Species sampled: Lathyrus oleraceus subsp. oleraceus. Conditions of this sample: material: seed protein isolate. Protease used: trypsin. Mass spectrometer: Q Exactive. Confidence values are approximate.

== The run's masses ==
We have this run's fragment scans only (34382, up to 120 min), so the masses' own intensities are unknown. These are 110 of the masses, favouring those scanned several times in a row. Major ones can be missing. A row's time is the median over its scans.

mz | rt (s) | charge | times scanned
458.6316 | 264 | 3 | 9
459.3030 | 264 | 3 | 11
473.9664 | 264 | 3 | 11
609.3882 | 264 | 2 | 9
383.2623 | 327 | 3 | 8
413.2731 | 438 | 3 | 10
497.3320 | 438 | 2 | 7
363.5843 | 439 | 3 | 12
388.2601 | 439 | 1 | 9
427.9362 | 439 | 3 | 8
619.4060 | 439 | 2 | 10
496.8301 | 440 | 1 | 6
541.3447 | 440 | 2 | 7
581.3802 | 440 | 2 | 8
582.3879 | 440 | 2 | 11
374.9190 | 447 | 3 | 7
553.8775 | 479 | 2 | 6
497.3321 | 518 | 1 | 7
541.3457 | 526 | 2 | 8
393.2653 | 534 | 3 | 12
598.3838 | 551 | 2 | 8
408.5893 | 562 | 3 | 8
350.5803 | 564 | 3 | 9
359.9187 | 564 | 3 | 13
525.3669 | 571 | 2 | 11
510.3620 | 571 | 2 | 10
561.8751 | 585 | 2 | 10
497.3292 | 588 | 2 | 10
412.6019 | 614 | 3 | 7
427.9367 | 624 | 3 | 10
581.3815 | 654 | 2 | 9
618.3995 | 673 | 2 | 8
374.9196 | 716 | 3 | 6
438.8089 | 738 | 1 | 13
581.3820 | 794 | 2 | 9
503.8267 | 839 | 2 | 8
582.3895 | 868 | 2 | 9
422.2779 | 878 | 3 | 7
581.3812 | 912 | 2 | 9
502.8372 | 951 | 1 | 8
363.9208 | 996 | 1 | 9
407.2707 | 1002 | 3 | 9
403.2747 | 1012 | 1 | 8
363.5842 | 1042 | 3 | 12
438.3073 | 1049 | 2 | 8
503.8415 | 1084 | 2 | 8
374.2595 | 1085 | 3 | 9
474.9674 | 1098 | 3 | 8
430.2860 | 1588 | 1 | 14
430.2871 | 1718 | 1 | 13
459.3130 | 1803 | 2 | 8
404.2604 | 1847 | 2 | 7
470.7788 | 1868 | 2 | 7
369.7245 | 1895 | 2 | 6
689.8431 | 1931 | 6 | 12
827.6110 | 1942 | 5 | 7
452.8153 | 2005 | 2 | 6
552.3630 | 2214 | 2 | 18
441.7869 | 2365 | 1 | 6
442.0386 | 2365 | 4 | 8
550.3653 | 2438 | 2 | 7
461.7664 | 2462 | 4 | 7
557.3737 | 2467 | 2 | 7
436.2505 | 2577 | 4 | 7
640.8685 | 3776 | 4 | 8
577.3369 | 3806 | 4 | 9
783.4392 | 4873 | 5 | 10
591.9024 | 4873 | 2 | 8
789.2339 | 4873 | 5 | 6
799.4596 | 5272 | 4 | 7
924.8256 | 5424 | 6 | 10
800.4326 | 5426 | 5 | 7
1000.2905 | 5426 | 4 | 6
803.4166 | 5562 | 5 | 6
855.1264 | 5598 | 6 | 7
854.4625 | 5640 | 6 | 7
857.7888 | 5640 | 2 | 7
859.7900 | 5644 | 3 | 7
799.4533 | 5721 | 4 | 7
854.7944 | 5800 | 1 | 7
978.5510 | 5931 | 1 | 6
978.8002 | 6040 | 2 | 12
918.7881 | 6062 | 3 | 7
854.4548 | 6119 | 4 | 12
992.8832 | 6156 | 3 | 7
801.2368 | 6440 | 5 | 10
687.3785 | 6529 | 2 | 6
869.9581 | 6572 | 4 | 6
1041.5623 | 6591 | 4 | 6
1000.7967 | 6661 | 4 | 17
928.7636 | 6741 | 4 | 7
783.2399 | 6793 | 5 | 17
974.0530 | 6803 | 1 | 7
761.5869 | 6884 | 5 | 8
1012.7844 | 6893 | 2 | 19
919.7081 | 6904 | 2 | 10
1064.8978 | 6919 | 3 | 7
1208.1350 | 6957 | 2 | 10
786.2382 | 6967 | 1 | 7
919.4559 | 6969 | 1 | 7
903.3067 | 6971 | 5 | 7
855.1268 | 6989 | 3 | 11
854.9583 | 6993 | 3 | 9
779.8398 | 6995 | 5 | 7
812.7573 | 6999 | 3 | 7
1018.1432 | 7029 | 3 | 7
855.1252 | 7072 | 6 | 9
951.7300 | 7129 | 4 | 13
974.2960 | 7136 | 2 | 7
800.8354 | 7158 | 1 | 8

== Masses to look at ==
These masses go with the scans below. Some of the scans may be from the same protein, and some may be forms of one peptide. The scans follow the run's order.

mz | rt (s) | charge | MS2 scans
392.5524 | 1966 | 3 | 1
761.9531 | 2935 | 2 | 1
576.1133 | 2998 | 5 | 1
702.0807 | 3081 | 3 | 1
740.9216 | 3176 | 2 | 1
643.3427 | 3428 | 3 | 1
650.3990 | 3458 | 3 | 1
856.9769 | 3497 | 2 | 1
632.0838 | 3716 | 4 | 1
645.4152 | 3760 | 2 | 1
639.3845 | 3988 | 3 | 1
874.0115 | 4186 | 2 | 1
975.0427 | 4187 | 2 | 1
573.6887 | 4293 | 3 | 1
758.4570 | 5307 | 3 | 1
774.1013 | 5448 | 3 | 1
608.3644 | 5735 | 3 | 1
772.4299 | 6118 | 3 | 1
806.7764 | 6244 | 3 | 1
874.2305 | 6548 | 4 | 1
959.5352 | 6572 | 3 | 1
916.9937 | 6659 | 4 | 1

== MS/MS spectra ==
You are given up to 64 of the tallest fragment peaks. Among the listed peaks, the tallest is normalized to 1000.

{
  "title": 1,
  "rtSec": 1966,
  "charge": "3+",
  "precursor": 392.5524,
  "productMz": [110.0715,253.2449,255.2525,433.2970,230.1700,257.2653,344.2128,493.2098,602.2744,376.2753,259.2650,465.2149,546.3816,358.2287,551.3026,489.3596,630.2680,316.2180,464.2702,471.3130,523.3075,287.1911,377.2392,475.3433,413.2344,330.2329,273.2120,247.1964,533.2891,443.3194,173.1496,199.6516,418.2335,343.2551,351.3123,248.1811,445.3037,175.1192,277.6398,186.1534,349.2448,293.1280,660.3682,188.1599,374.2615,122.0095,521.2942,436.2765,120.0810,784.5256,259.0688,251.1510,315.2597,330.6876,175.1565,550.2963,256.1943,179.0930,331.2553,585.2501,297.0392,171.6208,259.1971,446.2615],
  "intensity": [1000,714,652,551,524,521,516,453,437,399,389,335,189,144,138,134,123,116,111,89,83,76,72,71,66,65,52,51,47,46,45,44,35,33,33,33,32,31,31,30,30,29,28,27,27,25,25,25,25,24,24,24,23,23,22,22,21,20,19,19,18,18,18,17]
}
Likeliest peptide: unknown

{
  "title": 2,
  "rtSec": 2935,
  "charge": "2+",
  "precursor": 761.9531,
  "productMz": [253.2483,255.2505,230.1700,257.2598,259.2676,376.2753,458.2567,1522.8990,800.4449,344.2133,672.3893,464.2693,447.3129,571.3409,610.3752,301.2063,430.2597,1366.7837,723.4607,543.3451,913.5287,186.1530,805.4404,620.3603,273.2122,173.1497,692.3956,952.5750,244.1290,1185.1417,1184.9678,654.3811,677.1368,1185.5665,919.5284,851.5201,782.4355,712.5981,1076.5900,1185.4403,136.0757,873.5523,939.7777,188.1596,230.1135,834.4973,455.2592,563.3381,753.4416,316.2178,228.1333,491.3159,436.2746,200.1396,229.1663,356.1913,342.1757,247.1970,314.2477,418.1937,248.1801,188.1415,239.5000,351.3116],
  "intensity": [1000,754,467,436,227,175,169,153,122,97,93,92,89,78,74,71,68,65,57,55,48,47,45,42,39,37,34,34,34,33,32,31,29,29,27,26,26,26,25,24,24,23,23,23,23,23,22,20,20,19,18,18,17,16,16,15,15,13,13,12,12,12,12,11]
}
Likeliest peptide: [TMT6plex]-NNLTQLYAK[TMT6plex] (prob. 99%)
Source protein: a variant or close relative of Phosphoenolpyruvate carboxylase (P51062)
Peak identities: 230.1700 [whole tag] | 376.2753 [y1] | 458.2567 [b2] | 1522.8990 [prec] | 800.4449 [b5] | 344.2133 [b1] | 672.3893 [b4] | 447.3129 [y2] | 571.3409 [b3] | 610.3752 [y3] | 430.2597 [a2] | 723.4607 [y4] | 543.3451 [a3] | 913.5287 [b6] | 952.5750 [y6] | 654.3811 [b4-H2O] | 851.5201 [y5] | 782.4355 [b5-H2O] | 1076.5900 [b7] | 136.0757 [immonium Y] | 834.4973 [y5-NH3] | 753.4416 [prec-NH3²⁺] | 316.2178 [a1]

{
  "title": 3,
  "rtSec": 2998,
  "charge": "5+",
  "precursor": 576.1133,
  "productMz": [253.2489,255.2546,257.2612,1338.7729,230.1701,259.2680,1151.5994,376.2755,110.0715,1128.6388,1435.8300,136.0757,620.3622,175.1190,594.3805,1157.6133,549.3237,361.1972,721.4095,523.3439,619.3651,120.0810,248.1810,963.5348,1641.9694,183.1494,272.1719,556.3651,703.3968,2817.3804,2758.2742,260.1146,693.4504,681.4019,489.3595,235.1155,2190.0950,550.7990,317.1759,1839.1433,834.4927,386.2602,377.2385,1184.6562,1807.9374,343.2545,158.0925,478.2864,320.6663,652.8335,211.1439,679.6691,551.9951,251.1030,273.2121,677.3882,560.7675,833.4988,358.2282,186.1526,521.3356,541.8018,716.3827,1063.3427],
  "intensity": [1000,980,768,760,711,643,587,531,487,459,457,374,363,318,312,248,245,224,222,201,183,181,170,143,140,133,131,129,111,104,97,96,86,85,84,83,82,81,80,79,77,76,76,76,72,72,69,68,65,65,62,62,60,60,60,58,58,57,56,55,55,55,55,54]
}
Likeliest peptide: [TMT6plex]-FTAATLEHGM[Oxidation]HPPISPK[TMT6plex]PEWR (prob. 99%)
Source protein: a variant or close relative of Phosphoenolpyruvate carboxylase (P51062)
Peak identities: 1338.7729 [y9] | 230.1701 [whole tag] | 110.0715 [immonium H] | 1128.6388 [y7] | 1435.8300 [y10] | 620.3622 [b4] | 175.1190 [y1] | 1157.6133 [b9] | 549.3237 [b3] | 361.1972 [y2] | 721.4095 [b5] | 120.0810 [immonium F] | 963.5348 [b7] | 703.3968 [b5-H2O] | 550.7990 [b8²⁺] | 834.4927 [b6] | 377.2385 [b1] | 158.0925 [y1-NH3] | 478.2864 [b2] | 652.8335 [b10²⁺] | 541.8018 [b8-H2O²⁺]

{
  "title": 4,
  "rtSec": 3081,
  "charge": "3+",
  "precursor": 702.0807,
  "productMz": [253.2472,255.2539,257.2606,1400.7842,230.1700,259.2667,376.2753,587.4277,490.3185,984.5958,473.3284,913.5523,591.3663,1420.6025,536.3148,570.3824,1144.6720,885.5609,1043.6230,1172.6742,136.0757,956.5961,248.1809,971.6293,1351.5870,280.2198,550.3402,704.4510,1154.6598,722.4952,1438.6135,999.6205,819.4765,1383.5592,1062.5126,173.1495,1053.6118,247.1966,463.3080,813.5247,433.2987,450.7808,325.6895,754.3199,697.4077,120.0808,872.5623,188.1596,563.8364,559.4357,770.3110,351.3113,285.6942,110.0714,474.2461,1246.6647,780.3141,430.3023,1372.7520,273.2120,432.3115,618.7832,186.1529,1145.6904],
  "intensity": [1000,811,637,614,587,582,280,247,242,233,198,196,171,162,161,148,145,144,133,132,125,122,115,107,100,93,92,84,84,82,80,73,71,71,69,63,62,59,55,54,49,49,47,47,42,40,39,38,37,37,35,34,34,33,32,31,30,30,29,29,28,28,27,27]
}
Likeliest peptide: [TMT6plex]-K[TMT6plex]YYASTIDLTGGK[TMT6plex] (prob. 99%)
Source protein: ER membrane protein complex subunit 2 (KIW84_030378, A0A9D4XMN7)
Peak identities: 1400.7842 [b8] | 230.1700 [whole tag] | 376.2753 [y1] | 587.4277 [b1] | 490.3185 [y3] | 984.5958 [b4] | 913.5523 [b3] | 591.3663 [y4] | 536.3148 [b5²⁺] | 1144.6720 [a6] | 885.5609 [a3] | 1172.6742 [b6] | 136.0757 [immonium Y] | 956.5961 [a4] | 704.4510 [y5] | 1154.6598 [b6-H2O] | 722.4952 [a2] | 819.4765 [y6] | 1053.6118 [b5-H2O] | 433.2987 [y2] | 559.4357 [a1]

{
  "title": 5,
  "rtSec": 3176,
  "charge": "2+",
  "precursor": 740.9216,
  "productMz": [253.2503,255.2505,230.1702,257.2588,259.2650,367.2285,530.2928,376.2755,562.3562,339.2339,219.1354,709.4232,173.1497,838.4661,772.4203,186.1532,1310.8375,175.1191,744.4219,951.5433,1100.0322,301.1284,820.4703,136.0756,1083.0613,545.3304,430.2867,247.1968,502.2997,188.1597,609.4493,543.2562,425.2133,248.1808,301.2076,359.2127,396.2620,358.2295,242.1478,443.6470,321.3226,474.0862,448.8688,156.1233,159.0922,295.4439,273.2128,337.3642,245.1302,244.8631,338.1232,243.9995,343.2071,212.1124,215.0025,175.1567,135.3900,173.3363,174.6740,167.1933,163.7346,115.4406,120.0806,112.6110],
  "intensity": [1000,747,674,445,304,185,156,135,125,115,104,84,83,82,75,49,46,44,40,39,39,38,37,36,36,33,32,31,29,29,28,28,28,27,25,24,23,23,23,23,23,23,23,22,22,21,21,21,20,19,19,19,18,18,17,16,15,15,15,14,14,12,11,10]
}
Likeliest peptide: [TMT6plex]-HYIEFWK[TMT6plex] (prob. 99%)
Source protein: Phosphoenolpyruvate carboxylase (P51062)
Peak identities: 230.1702 [whole tag] | 367.2285 [b1] | 530.2928 [b2] | 376.2755 [y1] | 562.3562 [y2] | 339.2339 [a1] | 709.4232 [y3] | 838.4661 [y4] | 772.4203 [b4] | 744.4219 [a4] | 951.5433 [y5] | 136.0756 [immonium Y] | 545.3304 [y2-NH3] | 502.2997 [a2] | 159.0922 [immonium W] | 120.0806 [immonium F]

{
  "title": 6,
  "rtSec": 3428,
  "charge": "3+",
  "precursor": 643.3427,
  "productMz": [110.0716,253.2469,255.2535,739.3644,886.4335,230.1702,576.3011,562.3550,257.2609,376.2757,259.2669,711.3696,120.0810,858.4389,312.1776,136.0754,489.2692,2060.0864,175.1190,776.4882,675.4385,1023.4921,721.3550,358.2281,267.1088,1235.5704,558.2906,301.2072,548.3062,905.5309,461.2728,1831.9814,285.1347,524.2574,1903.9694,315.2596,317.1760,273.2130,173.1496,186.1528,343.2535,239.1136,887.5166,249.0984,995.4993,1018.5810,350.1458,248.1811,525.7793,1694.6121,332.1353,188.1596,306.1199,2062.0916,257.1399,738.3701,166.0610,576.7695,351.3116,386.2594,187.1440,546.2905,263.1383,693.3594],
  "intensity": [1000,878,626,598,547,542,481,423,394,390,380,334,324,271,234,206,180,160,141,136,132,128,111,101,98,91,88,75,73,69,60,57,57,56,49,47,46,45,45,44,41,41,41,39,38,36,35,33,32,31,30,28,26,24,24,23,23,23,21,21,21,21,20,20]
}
Likeliest peptide: [TMT6plex]-AGMSYFHETIWK[TMT6plex] (prob. 99%)
Source protein: Phosphoenolpyruvate carboxylase (P51062)
Peak identities: 110.0716 [immonium H] | 739.3644 [b5] | 886.4335 [b6] | 230.1702 [whole tag] | 576.3011 [b4] | 562.3550 [y2] | 376.2757 [y1] | 711.3696 [y9-H2O²⁺] | 120.0810 [immonium F] | 858.4389 [a6] | 136.0754 [immonium Y] | 489.2692 [b3] | 776.4882 [y4] | 675.4385 [y3] | 1023.4921 [b7] | 721.3550 [b5-H2O] | 358.2281 [b2] | 267.1088 [HE internal] | 1235.5704 [b9-H2O] | 558.2906 [b4-H2O] | 301.2072 [b1] | 548.3062 [a4] | 905.5309 [y5] | 461.2728 [a3] | 285.1347 [FH internal] | 273.2130 [a1] | 239.1136 [HE-CO internal] | 887.5166 [y5-H2O] | 249.0984 [HE-H2O internal] | 995.4993 [a7] | 257.1399 [FH-CO internal] | 576.7695 [b8²⁺]

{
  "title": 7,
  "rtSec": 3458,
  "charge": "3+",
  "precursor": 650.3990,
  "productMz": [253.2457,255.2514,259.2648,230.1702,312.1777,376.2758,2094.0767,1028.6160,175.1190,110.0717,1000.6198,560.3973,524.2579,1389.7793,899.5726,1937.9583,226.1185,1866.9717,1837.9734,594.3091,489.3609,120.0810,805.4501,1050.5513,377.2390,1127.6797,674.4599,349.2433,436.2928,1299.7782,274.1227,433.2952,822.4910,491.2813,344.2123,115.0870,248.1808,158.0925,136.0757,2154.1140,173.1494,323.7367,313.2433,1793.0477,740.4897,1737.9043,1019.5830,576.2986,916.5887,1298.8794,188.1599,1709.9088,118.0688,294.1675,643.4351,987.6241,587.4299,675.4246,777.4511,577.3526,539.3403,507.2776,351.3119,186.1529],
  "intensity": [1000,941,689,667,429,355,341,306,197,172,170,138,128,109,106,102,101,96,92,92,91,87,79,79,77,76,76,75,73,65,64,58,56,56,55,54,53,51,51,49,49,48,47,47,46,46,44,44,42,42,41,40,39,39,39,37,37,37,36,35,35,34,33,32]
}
Likeliest peptide: [TMT6plex]-K[TMT6plex]SPQEVFDALK[TMT6plex] (prob. 90%)
Source protein: Phosphoenolpyruvate carboxylase (P51062)
Peak identities: 230.1702 [whole tag] | 376.2758 [y1] | 1028.6160 [b5] | 1000.6198 [a5] | 560.3973 [y3] | 1389.7793 [b8] | 899.5726 [b4] | 489.3609 [y2] | 120.0810 [immonium F] | 1127.6797 [b6] | 674.4599 [b2] | 822.4910 [y5] | 587.4299 [b1] | 675.4246 [y4]

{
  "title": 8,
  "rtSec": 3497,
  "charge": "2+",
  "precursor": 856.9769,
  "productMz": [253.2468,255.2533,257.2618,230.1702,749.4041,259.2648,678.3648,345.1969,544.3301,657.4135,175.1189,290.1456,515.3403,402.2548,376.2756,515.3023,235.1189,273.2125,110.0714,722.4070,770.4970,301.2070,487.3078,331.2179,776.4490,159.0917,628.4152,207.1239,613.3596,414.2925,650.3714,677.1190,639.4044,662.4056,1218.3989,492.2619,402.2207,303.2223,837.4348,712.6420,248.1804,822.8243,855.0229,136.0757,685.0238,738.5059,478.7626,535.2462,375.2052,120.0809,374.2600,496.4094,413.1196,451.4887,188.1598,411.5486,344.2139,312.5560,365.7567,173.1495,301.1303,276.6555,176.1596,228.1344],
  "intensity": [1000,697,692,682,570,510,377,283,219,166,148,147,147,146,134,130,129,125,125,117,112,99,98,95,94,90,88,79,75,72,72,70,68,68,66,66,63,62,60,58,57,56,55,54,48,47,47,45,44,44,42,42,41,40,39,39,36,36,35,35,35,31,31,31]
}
Likeliest peptide: [TMT6plex]-TALFNVDSQMK[TMT6plex] as its M+1 isotope (prob. 90%)
Source protein: NADH:ubiquinone reductase (non-electrogenic) (KIW84_072824, A0A9D4ZVP5)
Peak identities: 230.1702 [whole tag] | 515.3403 [b3] | 402.2548 [b2] | 376.2756 [y1] | 722.4070 [y4] | 331.2179 [b1] | 776.4490 [b5] | 662.4056 [b4] | 303.2223 [a1] | 837.4348 [y5] | 120.0809 [immonium F] | 374.2600 [a2]

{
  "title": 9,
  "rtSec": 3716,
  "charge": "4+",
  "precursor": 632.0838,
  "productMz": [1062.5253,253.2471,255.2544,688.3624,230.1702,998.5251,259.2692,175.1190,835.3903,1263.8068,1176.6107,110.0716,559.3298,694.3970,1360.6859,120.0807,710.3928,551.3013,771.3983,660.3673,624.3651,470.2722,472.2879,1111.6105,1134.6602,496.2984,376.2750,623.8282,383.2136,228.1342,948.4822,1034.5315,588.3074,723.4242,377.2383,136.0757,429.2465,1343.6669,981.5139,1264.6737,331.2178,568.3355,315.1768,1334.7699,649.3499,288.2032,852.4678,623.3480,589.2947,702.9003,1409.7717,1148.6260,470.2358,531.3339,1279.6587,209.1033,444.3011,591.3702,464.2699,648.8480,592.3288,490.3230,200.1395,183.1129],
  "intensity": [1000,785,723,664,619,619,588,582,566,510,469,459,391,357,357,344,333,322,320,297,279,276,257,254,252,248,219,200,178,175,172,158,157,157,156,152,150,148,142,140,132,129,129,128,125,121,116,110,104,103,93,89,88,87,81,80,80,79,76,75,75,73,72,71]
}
Likeliest peptide: [TMT6plex]-SFSHM[Oxidation]LNLANLAEEVQIAHR (prob. 98%)
Source protein: Phosphoenolpyruvate carboxylase (P51062)
Peak identities: 1062.5253 [b7] | 688.3624 [b4] | 230.1702 [whole tag] | 998.5251 [b7-CH4SO] | 175.1190 [y1] | 835.3903 [b5] | 110.0716 [immonium H] | 1360.6859 [b10] | 120.0807 [immonium F] | 551.3013 [b3] | 771.3983 [b5-CH4SO] | 660.3673 [a4] | 624.3651 [y5] | 1111.6105 [b8-CH4SO] | 496.2984 [y4] | 623.8282 [b9²⁺] | 383.2136 [y3] | 948.4822 [b6] | 1034.5315 [y9-H2O] | 588.3074 [b8²⁺] | 723.4242 [y6] | 1343.6669 [b10-NH3] | 981.5139 [y8] | 852.4678 [y7] | 1409.7717 [b11-CH4SO] | 1279.6587 [y11] | 464.2699 [b2]

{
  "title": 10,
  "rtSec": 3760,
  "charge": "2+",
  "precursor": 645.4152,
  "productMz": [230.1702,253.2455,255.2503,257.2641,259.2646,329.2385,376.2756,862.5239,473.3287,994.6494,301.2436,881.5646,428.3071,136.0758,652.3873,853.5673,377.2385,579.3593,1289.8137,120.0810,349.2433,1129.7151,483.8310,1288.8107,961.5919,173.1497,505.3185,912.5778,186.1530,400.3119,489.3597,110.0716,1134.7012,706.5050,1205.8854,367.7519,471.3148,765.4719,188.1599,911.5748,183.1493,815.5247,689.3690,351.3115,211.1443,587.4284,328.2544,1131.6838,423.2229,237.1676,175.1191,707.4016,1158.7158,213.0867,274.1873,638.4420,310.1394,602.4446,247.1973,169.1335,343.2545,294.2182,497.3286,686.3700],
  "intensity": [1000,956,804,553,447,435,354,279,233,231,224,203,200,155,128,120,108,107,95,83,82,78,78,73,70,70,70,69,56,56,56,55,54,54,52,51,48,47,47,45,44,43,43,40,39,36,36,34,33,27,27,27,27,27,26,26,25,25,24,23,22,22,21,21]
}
Likeliest peptide: [TMT6plex]-VVPLFEK[TMT6plex] (prob. 99%)
Source protein: Phosphoenolpyruvate carboxylase (P51062)
Peak identities: 230.1702 [whole tag] | 329.2385 [b1] | 376.2756 [y1] | 862.5239 [y5] | 301.2436 [a1] | 428.3071 [b2] | 652.3873 [y3] | 120.0810 [immonium F] | 961.5919 [y6] | 505.3185 [y2] | 400.3119 [a2] | 765.4719 [y4] | 638.4420 [b4]

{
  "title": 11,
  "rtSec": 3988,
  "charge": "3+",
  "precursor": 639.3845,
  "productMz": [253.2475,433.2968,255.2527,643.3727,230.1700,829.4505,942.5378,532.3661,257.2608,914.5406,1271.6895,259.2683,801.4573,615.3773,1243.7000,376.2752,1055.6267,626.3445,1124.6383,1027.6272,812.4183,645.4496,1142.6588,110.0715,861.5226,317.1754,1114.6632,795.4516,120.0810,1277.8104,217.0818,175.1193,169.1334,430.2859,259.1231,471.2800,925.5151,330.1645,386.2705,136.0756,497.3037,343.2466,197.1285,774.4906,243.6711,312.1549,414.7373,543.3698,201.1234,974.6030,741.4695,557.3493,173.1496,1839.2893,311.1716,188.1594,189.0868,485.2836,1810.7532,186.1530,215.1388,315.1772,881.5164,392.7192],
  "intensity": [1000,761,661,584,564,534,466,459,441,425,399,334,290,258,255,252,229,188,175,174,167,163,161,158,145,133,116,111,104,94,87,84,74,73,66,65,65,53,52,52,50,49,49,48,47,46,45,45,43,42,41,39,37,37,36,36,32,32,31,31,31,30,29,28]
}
Likeliest peptide: [TMT6plex]-RQEWLLSELVGK[TMT6plex] (prob. 99%)
Source protein: Phosphoenolpyruvate carboxylase (P51062)
Peak identities: 433.2968 [y2] | 643.3727 [b3] | 230.1700 [whole tag] | 829.4505 [b4] | 942.5378 [b5] | 532.3661 [y3] | 914.5406 [a5] | 1271.6895 [b8] | 801.4573 [a4] | 615.3773 [a3] | 1243.7000 [a8] | 376.2752 [y1] | 1055.6267 [b6] | 626.3445 [b3-NH3] | 1124.6383 [b7-H2O] | 1027.6272 [a6] | 812.4183 [b4-NH3] | 645.4496 [y4] | 1142.6588 [b7] | 861.5226 [y6] | 1114.6632 [a7] | 217.0818 [SE internal] | 925.5151 [b5-NH3] | 330.1645 [LSE internal] | 386.2705 [b1] | 497.3037 [b2-NH3] | 774.4906 [y5] | 312.1549 [LSE-H2O internal] | 201.1234 [LS internal] | 974.6030 [y7] | 189.0868 [SE-CO internal]

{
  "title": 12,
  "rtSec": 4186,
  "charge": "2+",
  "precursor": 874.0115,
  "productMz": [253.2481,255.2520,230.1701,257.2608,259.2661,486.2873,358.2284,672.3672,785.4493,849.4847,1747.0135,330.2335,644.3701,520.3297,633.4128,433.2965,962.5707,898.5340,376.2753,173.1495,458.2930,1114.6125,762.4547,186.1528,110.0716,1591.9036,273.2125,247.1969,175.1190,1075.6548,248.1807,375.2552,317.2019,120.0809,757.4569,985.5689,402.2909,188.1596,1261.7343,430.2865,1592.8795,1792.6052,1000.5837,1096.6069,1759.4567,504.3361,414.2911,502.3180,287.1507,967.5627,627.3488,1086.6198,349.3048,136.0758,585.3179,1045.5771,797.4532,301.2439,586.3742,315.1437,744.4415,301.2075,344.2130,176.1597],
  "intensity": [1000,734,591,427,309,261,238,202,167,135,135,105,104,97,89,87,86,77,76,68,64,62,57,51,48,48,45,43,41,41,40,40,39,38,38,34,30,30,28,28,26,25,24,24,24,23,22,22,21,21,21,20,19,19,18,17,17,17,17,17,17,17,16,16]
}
Likeliest peptide: [TMT6plex]-QQWLLSELSGK[TMT6plex] (prob. 99%)
Source protein: a variant or close relative of Phosphoenolpyruvate carboxylase (P51062)
Peak identities: 230.1701 [whole tag] | 486.2873 [b2] | 358.2284 [b1] | 672.3672 [b3] | 785.4493 [b4] | 849.4847 [y6] | 1747.0135 [prec] | 330.2335 [a1] | 644.3701 [a3] | 520.3297 [y3] | 633.4128 [y4] | 433.2965 [y2] | 962.5707 [y7] | 898.5340 [b5] | 376.2753 [y1] | 458.2930 [a2] | 1114.6125 [b7] | 762.4547 [y5] | 1075.6548 [y8] | 757.4569 [a4] | 985.5689 [b6] | 1261.7343 [y9] | 1096.6069 [b7-H2O] | 502.3180 [y3-H2O] | 967.5627 [b6-H2O] | 1086.6198 [a7] | 744.4415 [y5-H2O]

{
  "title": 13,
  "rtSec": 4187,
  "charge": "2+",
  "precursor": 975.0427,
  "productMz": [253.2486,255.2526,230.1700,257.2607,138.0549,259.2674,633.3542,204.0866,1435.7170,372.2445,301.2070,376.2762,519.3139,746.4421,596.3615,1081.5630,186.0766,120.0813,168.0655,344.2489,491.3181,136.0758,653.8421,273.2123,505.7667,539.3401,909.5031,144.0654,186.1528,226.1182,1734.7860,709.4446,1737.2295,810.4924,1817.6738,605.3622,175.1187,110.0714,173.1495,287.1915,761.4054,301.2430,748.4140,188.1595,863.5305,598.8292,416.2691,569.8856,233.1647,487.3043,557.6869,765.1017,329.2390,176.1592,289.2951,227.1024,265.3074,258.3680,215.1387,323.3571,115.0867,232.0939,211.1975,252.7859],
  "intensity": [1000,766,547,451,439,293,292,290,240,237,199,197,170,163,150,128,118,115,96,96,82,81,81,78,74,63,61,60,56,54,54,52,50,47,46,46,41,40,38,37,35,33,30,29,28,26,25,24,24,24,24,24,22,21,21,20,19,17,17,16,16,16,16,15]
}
Likeliest peptide: [TMT6plex]-AAFNLYTETLGYK[TMT6plex] (prob. 99%)
Source protein: N-alpha-acetyltransferase 10 (KIW84_055886, A0A9D4WXV9)
Peak identities: 230.1700 [whole tag] | 633.3542 [b4] | 372.2445 [b2] | 301.2070 [b1] | 376.2762 [y1] | 519.3139 [b3] | 746.4421 [b5] | 596.3615 [y3] | 120.0813 [immonium F] | 344.2489 [a2] | 491.3181 [a3] | 136.0758 [immonium Y] | 273.2123 [a1] | 539.3401 [y2] | 909.5031 [b6] | 709.4446 [y4] | 810.4924 [y5] | 605.3622 [a4]

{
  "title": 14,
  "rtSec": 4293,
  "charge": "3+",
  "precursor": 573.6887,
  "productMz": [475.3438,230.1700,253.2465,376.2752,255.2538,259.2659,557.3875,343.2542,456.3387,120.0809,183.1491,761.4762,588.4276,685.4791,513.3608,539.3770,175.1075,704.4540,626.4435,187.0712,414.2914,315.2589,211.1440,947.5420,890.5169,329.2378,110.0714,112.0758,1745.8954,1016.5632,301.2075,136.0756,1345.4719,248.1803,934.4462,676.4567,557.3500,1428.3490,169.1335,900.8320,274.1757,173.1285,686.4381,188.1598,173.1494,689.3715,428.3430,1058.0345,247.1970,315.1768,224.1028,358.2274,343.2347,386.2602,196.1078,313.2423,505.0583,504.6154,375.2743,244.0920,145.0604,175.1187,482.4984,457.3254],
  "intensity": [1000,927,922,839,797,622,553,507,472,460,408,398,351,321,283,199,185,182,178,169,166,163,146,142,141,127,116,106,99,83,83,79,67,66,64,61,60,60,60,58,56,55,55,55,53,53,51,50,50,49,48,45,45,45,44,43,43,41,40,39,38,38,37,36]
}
Likeliest peptide: [TMT6plex]-LITFGEGSPLVK[TMT6plex] (prob. 99%)
Source protein: Bet v I/Major latex protein domain-containing protein (KIW84_043757, A0A9D4XIV2)
Peak identities: 475.3438 [y2] | 230.1700 [whole tag] | 376.2752 [y1] | 557.3875 [b3] | 343.2542 [b1] | 456.3387 [b2] | 120.0809 [immonium F] | 183.1491 [PL-CO internal] | 761.4762 [b5] | 588.4276 [y3] | 685.4791 [y4] | 539.3770 [b3-H2O] | 704.4540 [b4] | 187.0712 [GE internal] | 315.2589 [a1] | 211.1440 [PL internal] | 947.5420 [b7] | 890.5169 [b6] | 1016.5632 [b8-H2O] | 676.4567 [a4] | 686.4381 [b4-H2O] | 428.3430 [a2] | 244.0920 [GEG internal] | 145.0604 [GS internal]

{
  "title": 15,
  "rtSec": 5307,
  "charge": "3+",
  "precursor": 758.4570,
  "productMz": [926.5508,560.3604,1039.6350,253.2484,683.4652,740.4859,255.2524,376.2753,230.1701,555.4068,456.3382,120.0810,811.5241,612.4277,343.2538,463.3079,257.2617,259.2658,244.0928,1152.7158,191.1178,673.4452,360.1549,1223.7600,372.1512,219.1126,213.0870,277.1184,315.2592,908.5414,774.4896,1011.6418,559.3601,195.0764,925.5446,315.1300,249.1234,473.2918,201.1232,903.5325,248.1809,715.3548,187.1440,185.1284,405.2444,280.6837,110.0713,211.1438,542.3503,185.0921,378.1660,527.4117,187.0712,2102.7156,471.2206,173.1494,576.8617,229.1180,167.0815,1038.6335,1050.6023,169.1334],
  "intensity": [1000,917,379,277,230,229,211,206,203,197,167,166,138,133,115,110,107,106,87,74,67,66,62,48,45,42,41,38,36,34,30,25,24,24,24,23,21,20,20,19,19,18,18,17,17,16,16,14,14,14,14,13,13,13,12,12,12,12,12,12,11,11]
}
Likeliest peptide: [TMT6plex]-ILVGAGADLIAFETIPSK[TMT6plex] (prob. 99%)
Source protein: Catalyzes methyl transfer from S-methylmethionine (SMM) to adenosyl-L-homocysteine (AdoMet) (KIW84_065574, A0A9D4WH87)
Peak identities: 926.5508 [b8] | 560.3604 [y3] | 1039.6350 [b9] | 683.4652 [b5] | 740.4859 [b6] | 376.2753 [y1] | 230.1701 [whole tag] | 555.4068 [b3] | 456.3382 [b2] | 120.0810 [immonium F] | 811.5241 [b7] | 612.4277 [b4] | 343.2538 [b1] | 463.3079 [y2] | 244.0928 [GAD internal] | 1152.7158 [b10] | 191.1178 [AF-CO internal] | 673.4452 [y4] | 360.1549 [FET-H2O internal] | 1223.7600 [b11] | 219.1126 [AF internal] | 277.1184 [FE internal] | 315.2592 [a1] | 908.5414 [b8-H2O] | 774.4896 [y5] | 1011.6418 [a9] | 315.1300 [AGAD internal] | 249.1234 [FE-CO internal] | 201.1232 [DL-CO internal] | 903.5325 [y6] | 185.1284 [IA internal] | 280.6837 [y3²⁺] | 211.1438 [IP internal] | 542.3503 [y3-H2O] | 185.0921 [PS internal] | 378.1660 [FET internal] | 527.4117 [a3] | 187.0712 [AD internal] | 229.1180 [DL internal] | 167.0815 [PS-H2O internal] | 1050.6023 [y7]

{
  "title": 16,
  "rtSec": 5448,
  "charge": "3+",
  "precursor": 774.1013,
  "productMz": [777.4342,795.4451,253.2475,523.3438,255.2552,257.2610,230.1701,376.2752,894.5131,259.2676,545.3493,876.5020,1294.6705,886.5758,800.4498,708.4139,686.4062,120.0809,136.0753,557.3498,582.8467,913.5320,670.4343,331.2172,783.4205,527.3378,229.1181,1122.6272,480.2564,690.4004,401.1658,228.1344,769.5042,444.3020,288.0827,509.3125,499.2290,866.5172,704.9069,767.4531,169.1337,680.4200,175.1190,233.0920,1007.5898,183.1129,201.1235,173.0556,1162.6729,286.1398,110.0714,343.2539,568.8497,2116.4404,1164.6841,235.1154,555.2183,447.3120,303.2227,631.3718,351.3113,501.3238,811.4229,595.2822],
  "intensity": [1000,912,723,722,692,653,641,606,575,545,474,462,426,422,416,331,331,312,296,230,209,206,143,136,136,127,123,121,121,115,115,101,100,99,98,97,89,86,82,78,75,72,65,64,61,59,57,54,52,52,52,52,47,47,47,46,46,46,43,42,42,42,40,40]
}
Likeliest peptide: [TMT6plex]-TLTYSVIDGDILNYFK[TMT6plex] (prob. 99%)
Source protein: Bet v I/Major latex protein domain-containing protein (KIW84_043757, A0A9D4XIV2)
Peak identities: 777.4342 [b5-H2O] | 795.4451 [b5] | 523.3438 [y2] | 230.1701 [whole tag] | 376.2752 [y1] | 894.5131 [b6] | 545.3493 [b3] | 876.5020 [b6-H2O] | 1294.6705 [b10] | 800.4498 [y4] | 708.4139 [b4] | 686.4062 [y3] | 120.0809 [immonium F] | 136.0753 [immonium Y] | 913.5320 [y5] | 331.2172 [b1] | 783.4205 [y4-NH3] | 527.3378 [b3-H2O] | 229.1181 [ID internal] | 1122.6272 [b8] | 690.4004 [b4-H2O] | 401.1658 [IDGD internal] | 228.1344 [LN internal] | 444.3020 [b2] | 288.0827 [DGD internal] | 866.5172 [a6] | 767.4531 [a5] | 680.4200 [a4] | 1007.5898 [b7] | 201.1235 [ID-CO internal] | 173.0556 [DG internal] | 286.1398 [IDG internal] | 303.2227 [a1]
Likely co-fragmented peptide: [TMT6plex]-K[TMT6plex]IADMFPFFEGTVFENGIDAAYR (4+), giving 175.1190 [y1] | 480.2564 [y4] | 595.2822 [y5] | 886.5758 [b4] | 1164.6841 [b6]

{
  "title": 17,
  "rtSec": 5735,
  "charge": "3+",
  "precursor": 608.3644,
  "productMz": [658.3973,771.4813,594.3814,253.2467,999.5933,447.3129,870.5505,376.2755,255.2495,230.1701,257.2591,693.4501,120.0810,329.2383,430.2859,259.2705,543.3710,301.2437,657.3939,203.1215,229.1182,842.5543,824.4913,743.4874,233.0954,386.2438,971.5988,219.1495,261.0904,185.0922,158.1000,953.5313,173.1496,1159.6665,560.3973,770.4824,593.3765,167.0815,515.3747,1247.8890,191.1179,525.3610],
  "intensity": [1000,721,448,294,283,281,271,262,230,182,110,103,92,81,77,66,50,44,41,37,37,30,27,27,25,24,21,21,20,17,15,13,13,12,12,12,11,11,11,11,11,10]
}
Likeliest peptide: [TMT6plex]-VTIDLVEMVFAK[TMT6plex] (prob. 65%); [TMT6plex]-VTLDLVEMVFAK[TMT6plex] (prob. 35%)
Leucine and isoleucine cannot be told apart here.
Source protein: Phosphoenolpyruvate carboxylase (P51062)
Peak identities for the first candidate: 658.3973 [b4] | 771.4813 [b5] | 594.3814 [y3] | 999.5933 [b7] | 447.3129 [y2] | 870.5505 [b6] | 376.2755 [y1] | 230.1701 [whole tag] | 693.4501 [y4] | 120.0810 [immonium F] | 329.2383 [b1] | 430.2859 [b2] | 543.3710 [b3] | 301.2437 [a1] | 229.1182 [ID internal] | 842.5543 [a6] | 824.4913 [y5] | 743.4874 [a5] | 233.0954 [EM-CO internal] | 971.5988 [a7] | 261.0904 [EM internal] | 953.5313 [y6] | 515.3747 [a3] | 525.3610 [b3-H2O]

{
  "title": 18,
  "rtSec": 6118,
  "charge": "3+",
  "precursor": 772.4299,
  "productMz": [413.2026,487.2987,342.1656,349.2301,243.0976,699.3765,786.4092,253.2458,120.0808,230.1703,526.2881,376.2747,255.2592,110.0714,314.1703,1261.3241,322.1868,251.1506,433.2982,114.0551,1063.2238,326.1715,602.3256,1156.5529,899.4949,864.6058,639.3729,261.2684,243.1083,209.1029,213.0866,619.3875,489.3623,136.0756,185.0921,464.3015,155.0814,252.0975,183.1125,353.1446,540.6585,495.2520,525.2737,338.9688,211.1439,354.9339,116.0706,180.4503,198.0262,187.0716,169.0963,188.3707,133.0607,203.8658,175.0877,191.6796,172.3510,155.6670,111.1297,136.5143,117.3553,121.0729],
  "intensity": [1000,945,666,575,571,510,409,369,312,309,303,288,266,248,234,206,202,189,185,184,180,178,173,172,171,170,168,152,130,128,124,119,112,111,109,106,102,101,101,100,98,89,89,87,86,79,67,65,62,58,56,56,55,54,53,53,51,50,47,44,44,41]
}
Likeliest peptide: [Acetyl]-AEVALIAHLLNQTLSPDAAAVR (prob. 99%)
Source protein: Importin N-terminal domain-containing protein (KIW84_040786, A0A9D4X6G2)
Peak identities: 413.2026 [b4] | 487.2987 [y5] | 342.1656 [b3] | 243.0976 [b2] | 699.3765 [y7] | 786.4092 [y8] | 526.2881 [b5] | 110.0714 [immonium H] | 314.1703 [a3] | 322.1868 [IAH internal] | 251.1506 [HL internal] | 114.0551 [b1] | 602.3256 [y6] | 899.4949 [y9] | 639.3729 [b6] | 243.1083 [NQ internal] | 209.1029 [AH internal] | 213.0866 [PD internal] | 185.0921 [SP internal] | 187.0716 [DA internal]

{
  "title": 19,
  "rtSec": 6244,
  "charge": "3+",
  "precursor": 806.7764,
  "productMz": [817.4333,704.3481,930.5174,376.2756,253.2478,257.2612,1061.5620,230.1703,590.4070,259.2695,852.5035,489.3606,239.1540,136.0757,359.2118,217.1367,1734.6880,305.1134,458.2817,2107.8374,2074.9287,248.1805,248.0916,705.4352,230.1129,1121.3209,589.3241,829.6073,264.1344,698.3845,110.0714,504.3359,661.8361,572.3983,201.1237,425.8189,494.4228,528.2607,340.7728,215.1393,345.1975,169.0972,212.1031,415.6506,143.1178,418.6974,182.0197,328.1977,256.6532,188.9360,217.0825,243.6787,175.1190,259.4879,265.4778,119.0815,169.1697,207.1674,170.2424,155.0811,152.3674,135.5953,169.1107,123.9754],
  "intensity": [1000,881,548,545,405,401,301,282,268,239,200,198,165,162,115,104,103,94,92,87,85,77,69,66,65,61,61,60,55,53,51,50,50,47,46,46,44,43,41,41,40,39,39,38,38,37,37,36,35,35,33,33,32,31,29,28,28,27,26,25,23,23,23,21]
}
Likeliest peptide: [TMT6plex]-EVMDLIMITQYFDTIK[TMT6plex] (prob. 99%)
Source protein: Hypersensitive-induced response protein 4 (KIW84_013176, A0A9D5BJB3)
Peak identities: 817.4333 [b5] | 704.3481 [b4] | 930.5174 [b6] | 376.2756 [y1] | 1061.5620 [b7] | 230.1703 [whole tag] | 590.4070 [y3] | 852.5035 [y5] | 489.3606 [y2] | 136.0757 [immonium Y] | 359.2118 [b1] | 458.2817 [b2] | 705.4352 [y4] | 230.1129 [TQ internal] | 589.3241 [b3] | 572.3983 [y3-H2O] | 215.1393 [IT internal] | 212.1031 [TQ-H2O internal] | 217.0825 [DT internal]

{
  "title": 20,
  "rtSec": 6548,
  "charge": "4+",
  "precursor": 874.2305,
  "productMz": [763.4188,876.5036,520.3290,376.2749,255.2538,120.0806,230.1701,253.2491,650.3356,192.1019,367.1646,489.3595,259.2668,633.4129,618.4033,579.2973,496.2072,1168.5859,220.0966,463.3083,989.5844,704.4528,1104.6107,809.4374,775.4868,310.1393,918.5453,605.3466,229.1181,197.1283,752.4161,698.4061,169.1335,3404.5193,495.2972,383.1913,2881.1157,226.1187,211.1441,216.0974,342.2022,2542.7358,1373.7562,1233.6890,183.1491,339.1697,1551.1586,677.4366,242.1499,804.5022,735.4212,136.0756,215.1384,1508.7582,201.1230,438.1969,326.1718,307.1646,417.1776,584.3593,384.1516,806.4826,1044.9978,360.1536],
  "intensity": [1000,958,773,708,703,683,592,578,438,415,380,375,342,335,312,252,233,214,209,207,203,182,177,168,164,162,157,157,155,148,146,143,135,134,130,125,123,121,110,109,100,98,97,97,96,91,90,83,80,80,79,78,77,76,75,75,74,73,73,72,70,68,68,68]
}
Likeliest peptide: [TMT6plex]-AYDALLLDAGGTLLQLTNPVADTYAAIGSK[TMT6plex] (prob. 90%)
Source protein: Haloacid dehalogenase-like hydrolase domain-containing protein 3 (KIW84_023542, A0A9D5B6L2)
Peak identities: 763.4188 [b5] | 876.5036 [b6] | 520.3290 [y3] | 376.2749 [y1] | 230.1701 [whole tag] | 650.3356 [b4] | 633.4129 [y4] | 579.2973 [b3] | 463.3083 [y2] | 989.5844 [b7] | 704.4528 [y5] | 1104.6107 [b8] | 775.4868 [y6] | 383.1913 [PVAD internal] | 216.0974 [GGT internal] | 342.2022 [LLD internal] | 242.1499 [AIG internal] | 735.4212 [a5] | 136.0756 [immonium Y]

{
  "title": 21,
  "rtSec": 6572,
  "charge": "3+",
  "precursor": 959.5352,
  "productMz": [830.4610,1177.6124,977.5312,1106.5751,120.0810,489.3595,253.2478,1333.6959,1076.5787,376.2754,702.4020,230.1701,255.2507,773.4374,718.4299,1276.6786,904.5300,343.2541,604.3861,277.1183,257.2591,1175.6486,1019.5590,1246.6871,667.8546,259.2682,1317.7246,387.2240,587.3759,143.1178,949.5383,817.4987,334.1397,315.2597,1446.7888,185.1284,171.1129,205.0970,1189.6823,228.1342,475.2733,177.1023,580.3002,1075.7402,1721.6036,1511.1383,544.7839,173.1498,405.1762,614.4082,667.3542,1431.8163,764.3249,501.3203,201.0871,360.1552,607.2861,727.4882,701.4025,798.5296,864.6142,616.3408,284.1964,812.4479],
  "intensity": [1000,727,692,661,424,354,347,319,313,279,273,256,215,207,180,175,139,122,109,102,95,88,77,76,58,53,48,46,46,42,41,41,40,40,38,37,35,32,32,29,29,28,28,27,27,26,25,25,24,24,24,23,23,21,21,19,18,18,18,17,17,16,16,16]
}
Likeliest peptide: [TMT6plex]-LPFDAGFEAVGIIAAVGDSVNDLK[TMT6plex] (prob. 99%)
Source protein: Enoyl reductase (ER) domain-containing protein (KIW84_073183, A0A9D4VQ77)
Peak identities: 830.4610 [b6] | 1177.6124 [b9] | 977.5312 [b7] | 1106.5751 [b8] | 120.0810 [immonium F] | 489.3595 [y2] | 1333.6959 [b11] | 1076.5787 [y8] | 376.2754 [y1] | 702.4020 [b4] | 230.1701 [whole tag] | 773.4374 [b5] | 718.4299 [y4] | 1276.6786 [b10] | 904.5300 [y6] | 343.2541 [b1] | 604.3861 [y3] | 277.1183 [FE internal] | 1175.6486 [y9] | 1019.5590 [y7] | 1246.6871 [y10] | 1317.7246 [y11] | 587.3759 [b3] | 143.1178 [AV-CO internal] | 949.5383 [a7] | 817.4987 [y5] | 334.1397 [FDA internal] | 315.2597 [a1] | 1446.7888 [b12] | 185.1284 [IA internal] | 171.1129 [AV internal] | 205.0970 [GF internal] | 228.1342 [AVG internal] | 177.1023 [GF-CO internal] | 405.1762 [AGFE internal] | 201.0871 [EA internal] | 360.1552 [PFD internal] | 701.4025 [y4-NH3] | 284.1964 [GII internal] | 812.4479 [b6-H2O]

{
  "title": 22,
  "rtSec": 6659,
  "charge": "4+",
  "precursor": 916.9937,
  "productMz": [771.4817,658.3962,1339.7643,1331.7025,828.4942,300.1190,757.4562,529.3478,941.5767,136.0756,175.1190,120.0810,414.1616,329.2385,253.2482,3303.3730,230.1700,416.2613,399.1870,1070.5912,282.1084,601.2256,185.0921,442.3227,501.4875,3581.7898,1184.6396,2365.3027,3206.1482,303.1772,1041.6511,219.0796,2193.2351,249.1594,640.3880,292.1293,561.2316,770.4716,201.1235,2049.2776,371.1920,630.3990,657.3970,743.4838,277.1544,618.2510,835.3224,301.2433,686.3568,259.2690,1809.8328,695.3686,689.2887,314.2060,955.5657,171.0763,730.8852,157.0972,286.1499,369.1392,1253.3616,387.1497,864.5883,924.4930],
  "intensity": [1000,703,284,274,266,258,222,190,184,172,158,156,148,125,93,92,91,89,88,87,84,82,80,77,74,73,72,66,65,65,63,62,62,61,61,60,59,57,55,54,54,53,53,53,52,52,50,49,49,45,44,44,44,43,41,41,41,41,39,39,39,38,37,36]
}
Likeliest peptide: [TMT6plex]-VISELPSDNFGAYIISMATSPSDVLAVELLQR (prob. 95%)
Source protein: a variant or close relative of Phosphoenolpyruvate carboxylase (P51062)
Peak identities: 771.4817 [b5] | 658.3962 [b4] | 1339.7643 [y12] | 1331.7025 [b10] | 828.4942 [y7] | 300.1190 [PSD internal] | 757.4562 [y6] | 941.5767 [y8] | 136.0756 [immonium Y] | 175.1190 [y1] | 120.0810 [immonium F] | 414.1616 [PSDN internal] | 329.2385 [b1] | 230.1700 [whole tag] | 416.2613 [y3] | 399.1870 [PSDV internal] | 1070.5912 [b8] | 282.1084 [PSD-H2O internal] | 185.0921 [PS internal] | 442.3227 [b2] | 1184.6396 [b9] | 303.1772 [y2] | 219.0796 [SM internal] | 249.1594 [YI-CO internal] | 640.3880 [b4-H2O] | 292.1293 [GAY internal] | 561.2316 [PSDNF internal] | 201.1235 [IS internal] | 630.3990 [a4] | 743.4838 [a5] | 277.1544 [YI internal] | 618.2510 [PSDNFG internal] | 301.2433 [a1] | 314.2060 [IIS internal] | 955.5657 [b7] | 157.0972 [PS-CO internal] | 286.1499 [y2-NH3] | 387.1497 [SPSD internal]

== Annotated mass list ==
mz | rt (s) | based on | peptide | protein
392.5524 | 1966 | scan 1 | no label | -
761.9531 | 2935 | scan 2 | [TMT6plex]-NNLTQLYAK[TMT6plex] | a variant or close relative of Phosphoenolpyruvate carboxylase (P51062)
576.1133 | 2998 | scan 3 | [TMT6plex]-FTAATLEHGM[Oxidation]HPPISPK[TMT6plex]PEWR | a variant or close relative of Phosphoenolpyruvate carboxylase (P51062)
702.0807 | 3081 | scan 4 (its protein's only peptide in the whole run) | [TMT6plex]-K[TMT6plex]YYASTIDLTGGK[TMT6plex] | ER membrane protein complex subunit 2 (A0A9D4XMN7) (rests on one peptide)
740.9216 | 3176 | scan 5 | [TMT6plex]-HYIEFWK[TMT6plex] | Phosphoenolpyruvate carboxylase (P51062)
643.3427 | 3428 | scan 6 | [TMT6plex]-AGMSYFHETIWK[TMT6plex] | Phosphoenolpyruvate carboxylase (P51062)
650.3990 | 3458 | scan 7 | [TMT6plex]-K[TMT6plex]SPQEVFDALK[TMT6plex] | Phosphoenolpyruvate carboxylase (P51062)
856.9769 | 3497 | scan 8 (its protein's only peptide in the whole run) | [TMT6plex]-TALFNVDSQMK[TMT6plex] as its M+1 isotope | NADH:ubiquinone reductase (non-electrogenic) (A0A9D4ZVP5) (rests on one peptide)
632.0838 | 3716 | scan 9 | [TMT6plex]-SFSHM[Oxidation]LNLANLAEEVQIAHR | Phosphoenolpyruvate carboxylase (P51062)
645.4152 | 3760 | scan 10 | [TMT6plex]-VVPLFEK[TMT6plex] | Phosphoenolpyruvate carboxylase (P51062)
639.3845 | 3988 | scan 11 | [TMT6plex]-RQEWLLSELVGK[TMT6plex] | Phosphoenolpyruvate carboxylase (P51062)
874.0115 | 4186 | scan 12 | [TMT6plex]-QQWLLSELSGK[TMT6plex] | a variant or close relative of Phosphoenolpyruvate carboxylase (P51062)
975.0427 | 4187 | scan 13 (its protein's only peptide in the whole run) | [TMT6plex]-AAFNLYTETLGYK[TMT6plex] | N-alpha-acetyltransferase 10 (A0A9D4WXV9) (rests on one peptide)
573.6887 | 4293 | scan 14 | [TMT6plex]-LITFGEGSPLVK[TMT6plex] | Bet v I/Major latex protein domain-containing protein (A0A9D4XIV2)
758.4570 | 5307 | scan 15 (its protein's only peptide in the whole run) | [TMT6plex]-ILVGAGADLIAFETIPSK[TMT6plex] | Catalyzes methyl transfer from S-methylmethionine (SMM) to adenosyl-L-homocysteine (AdoMet) (A0A9D4WH87) (rests on one peptide)
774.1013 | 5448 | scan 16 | [TMT6plex]-TLTYSVIDGDILNYFK[TMT6plex] | Bet v I/Major latex protein domain-containing protein (A0A9D4XIV2)
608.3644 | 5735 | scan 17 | [TMT6plex]-VTIDLVEMVFAK[TMT6plex] (I or L uncertain) | Phosphoenolpyruvate carboxylase (P51062)
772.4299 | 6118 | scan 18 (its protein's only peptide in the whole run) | [Acetyl]-AEVALIAHLLNQTLSPDAAAVR | Importin N-terminal domain-containing protein (A0A9D4X6G2) (rests on one peptide)
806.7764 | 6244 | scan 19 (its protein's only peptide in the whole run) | [TMT6plex]-EVMDLIMITQYFDTIK[TMT6plex] | Hypersensitive-induced response protein 4 (A0A9D5BJB3) (rests on one peptide)
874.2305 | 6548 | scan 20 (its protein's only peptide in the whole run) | [TMT6plex]-AYDALLLDAGGTLLQLTNPVADTYAAIGSK[TMT6plex] | Haloacid dehalogenase-like hydrolase domain-containing protein 3 (A0A9D5B6L2) (rests on one peptide)
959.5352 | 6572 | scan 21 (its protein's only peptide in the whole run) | [TMT6plex]-LPFDAGFEAVGIIAAVGDSVNDLK[TMT6plex] | Enoyl reductase (ER) domain-containing protein (A0A9D4VQ77) (rests on one peptide)
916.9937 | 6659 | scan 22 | [TMT6plex]-VISELPSDNFGAYIISMATSPSDVLAVELLQR | a variant or close relative of Phosphoenolpyruvate carboxylase (P51062)

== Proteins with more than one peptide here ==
- Scans 2, 3, 5, 6, 7, 9, 10, 11, 12, 17 and 22: 11 peptides of Phosphoenolpyruvate carboxylase (P51062) or of its close relatives.
- Scans 14 and 16: 2 peptides of Bet v I/Major latex protein domain-containing protein (KIW84_043757, A0A9D4XIV2). These scans cover residues 57-68 and 83-98 of its 152 residues.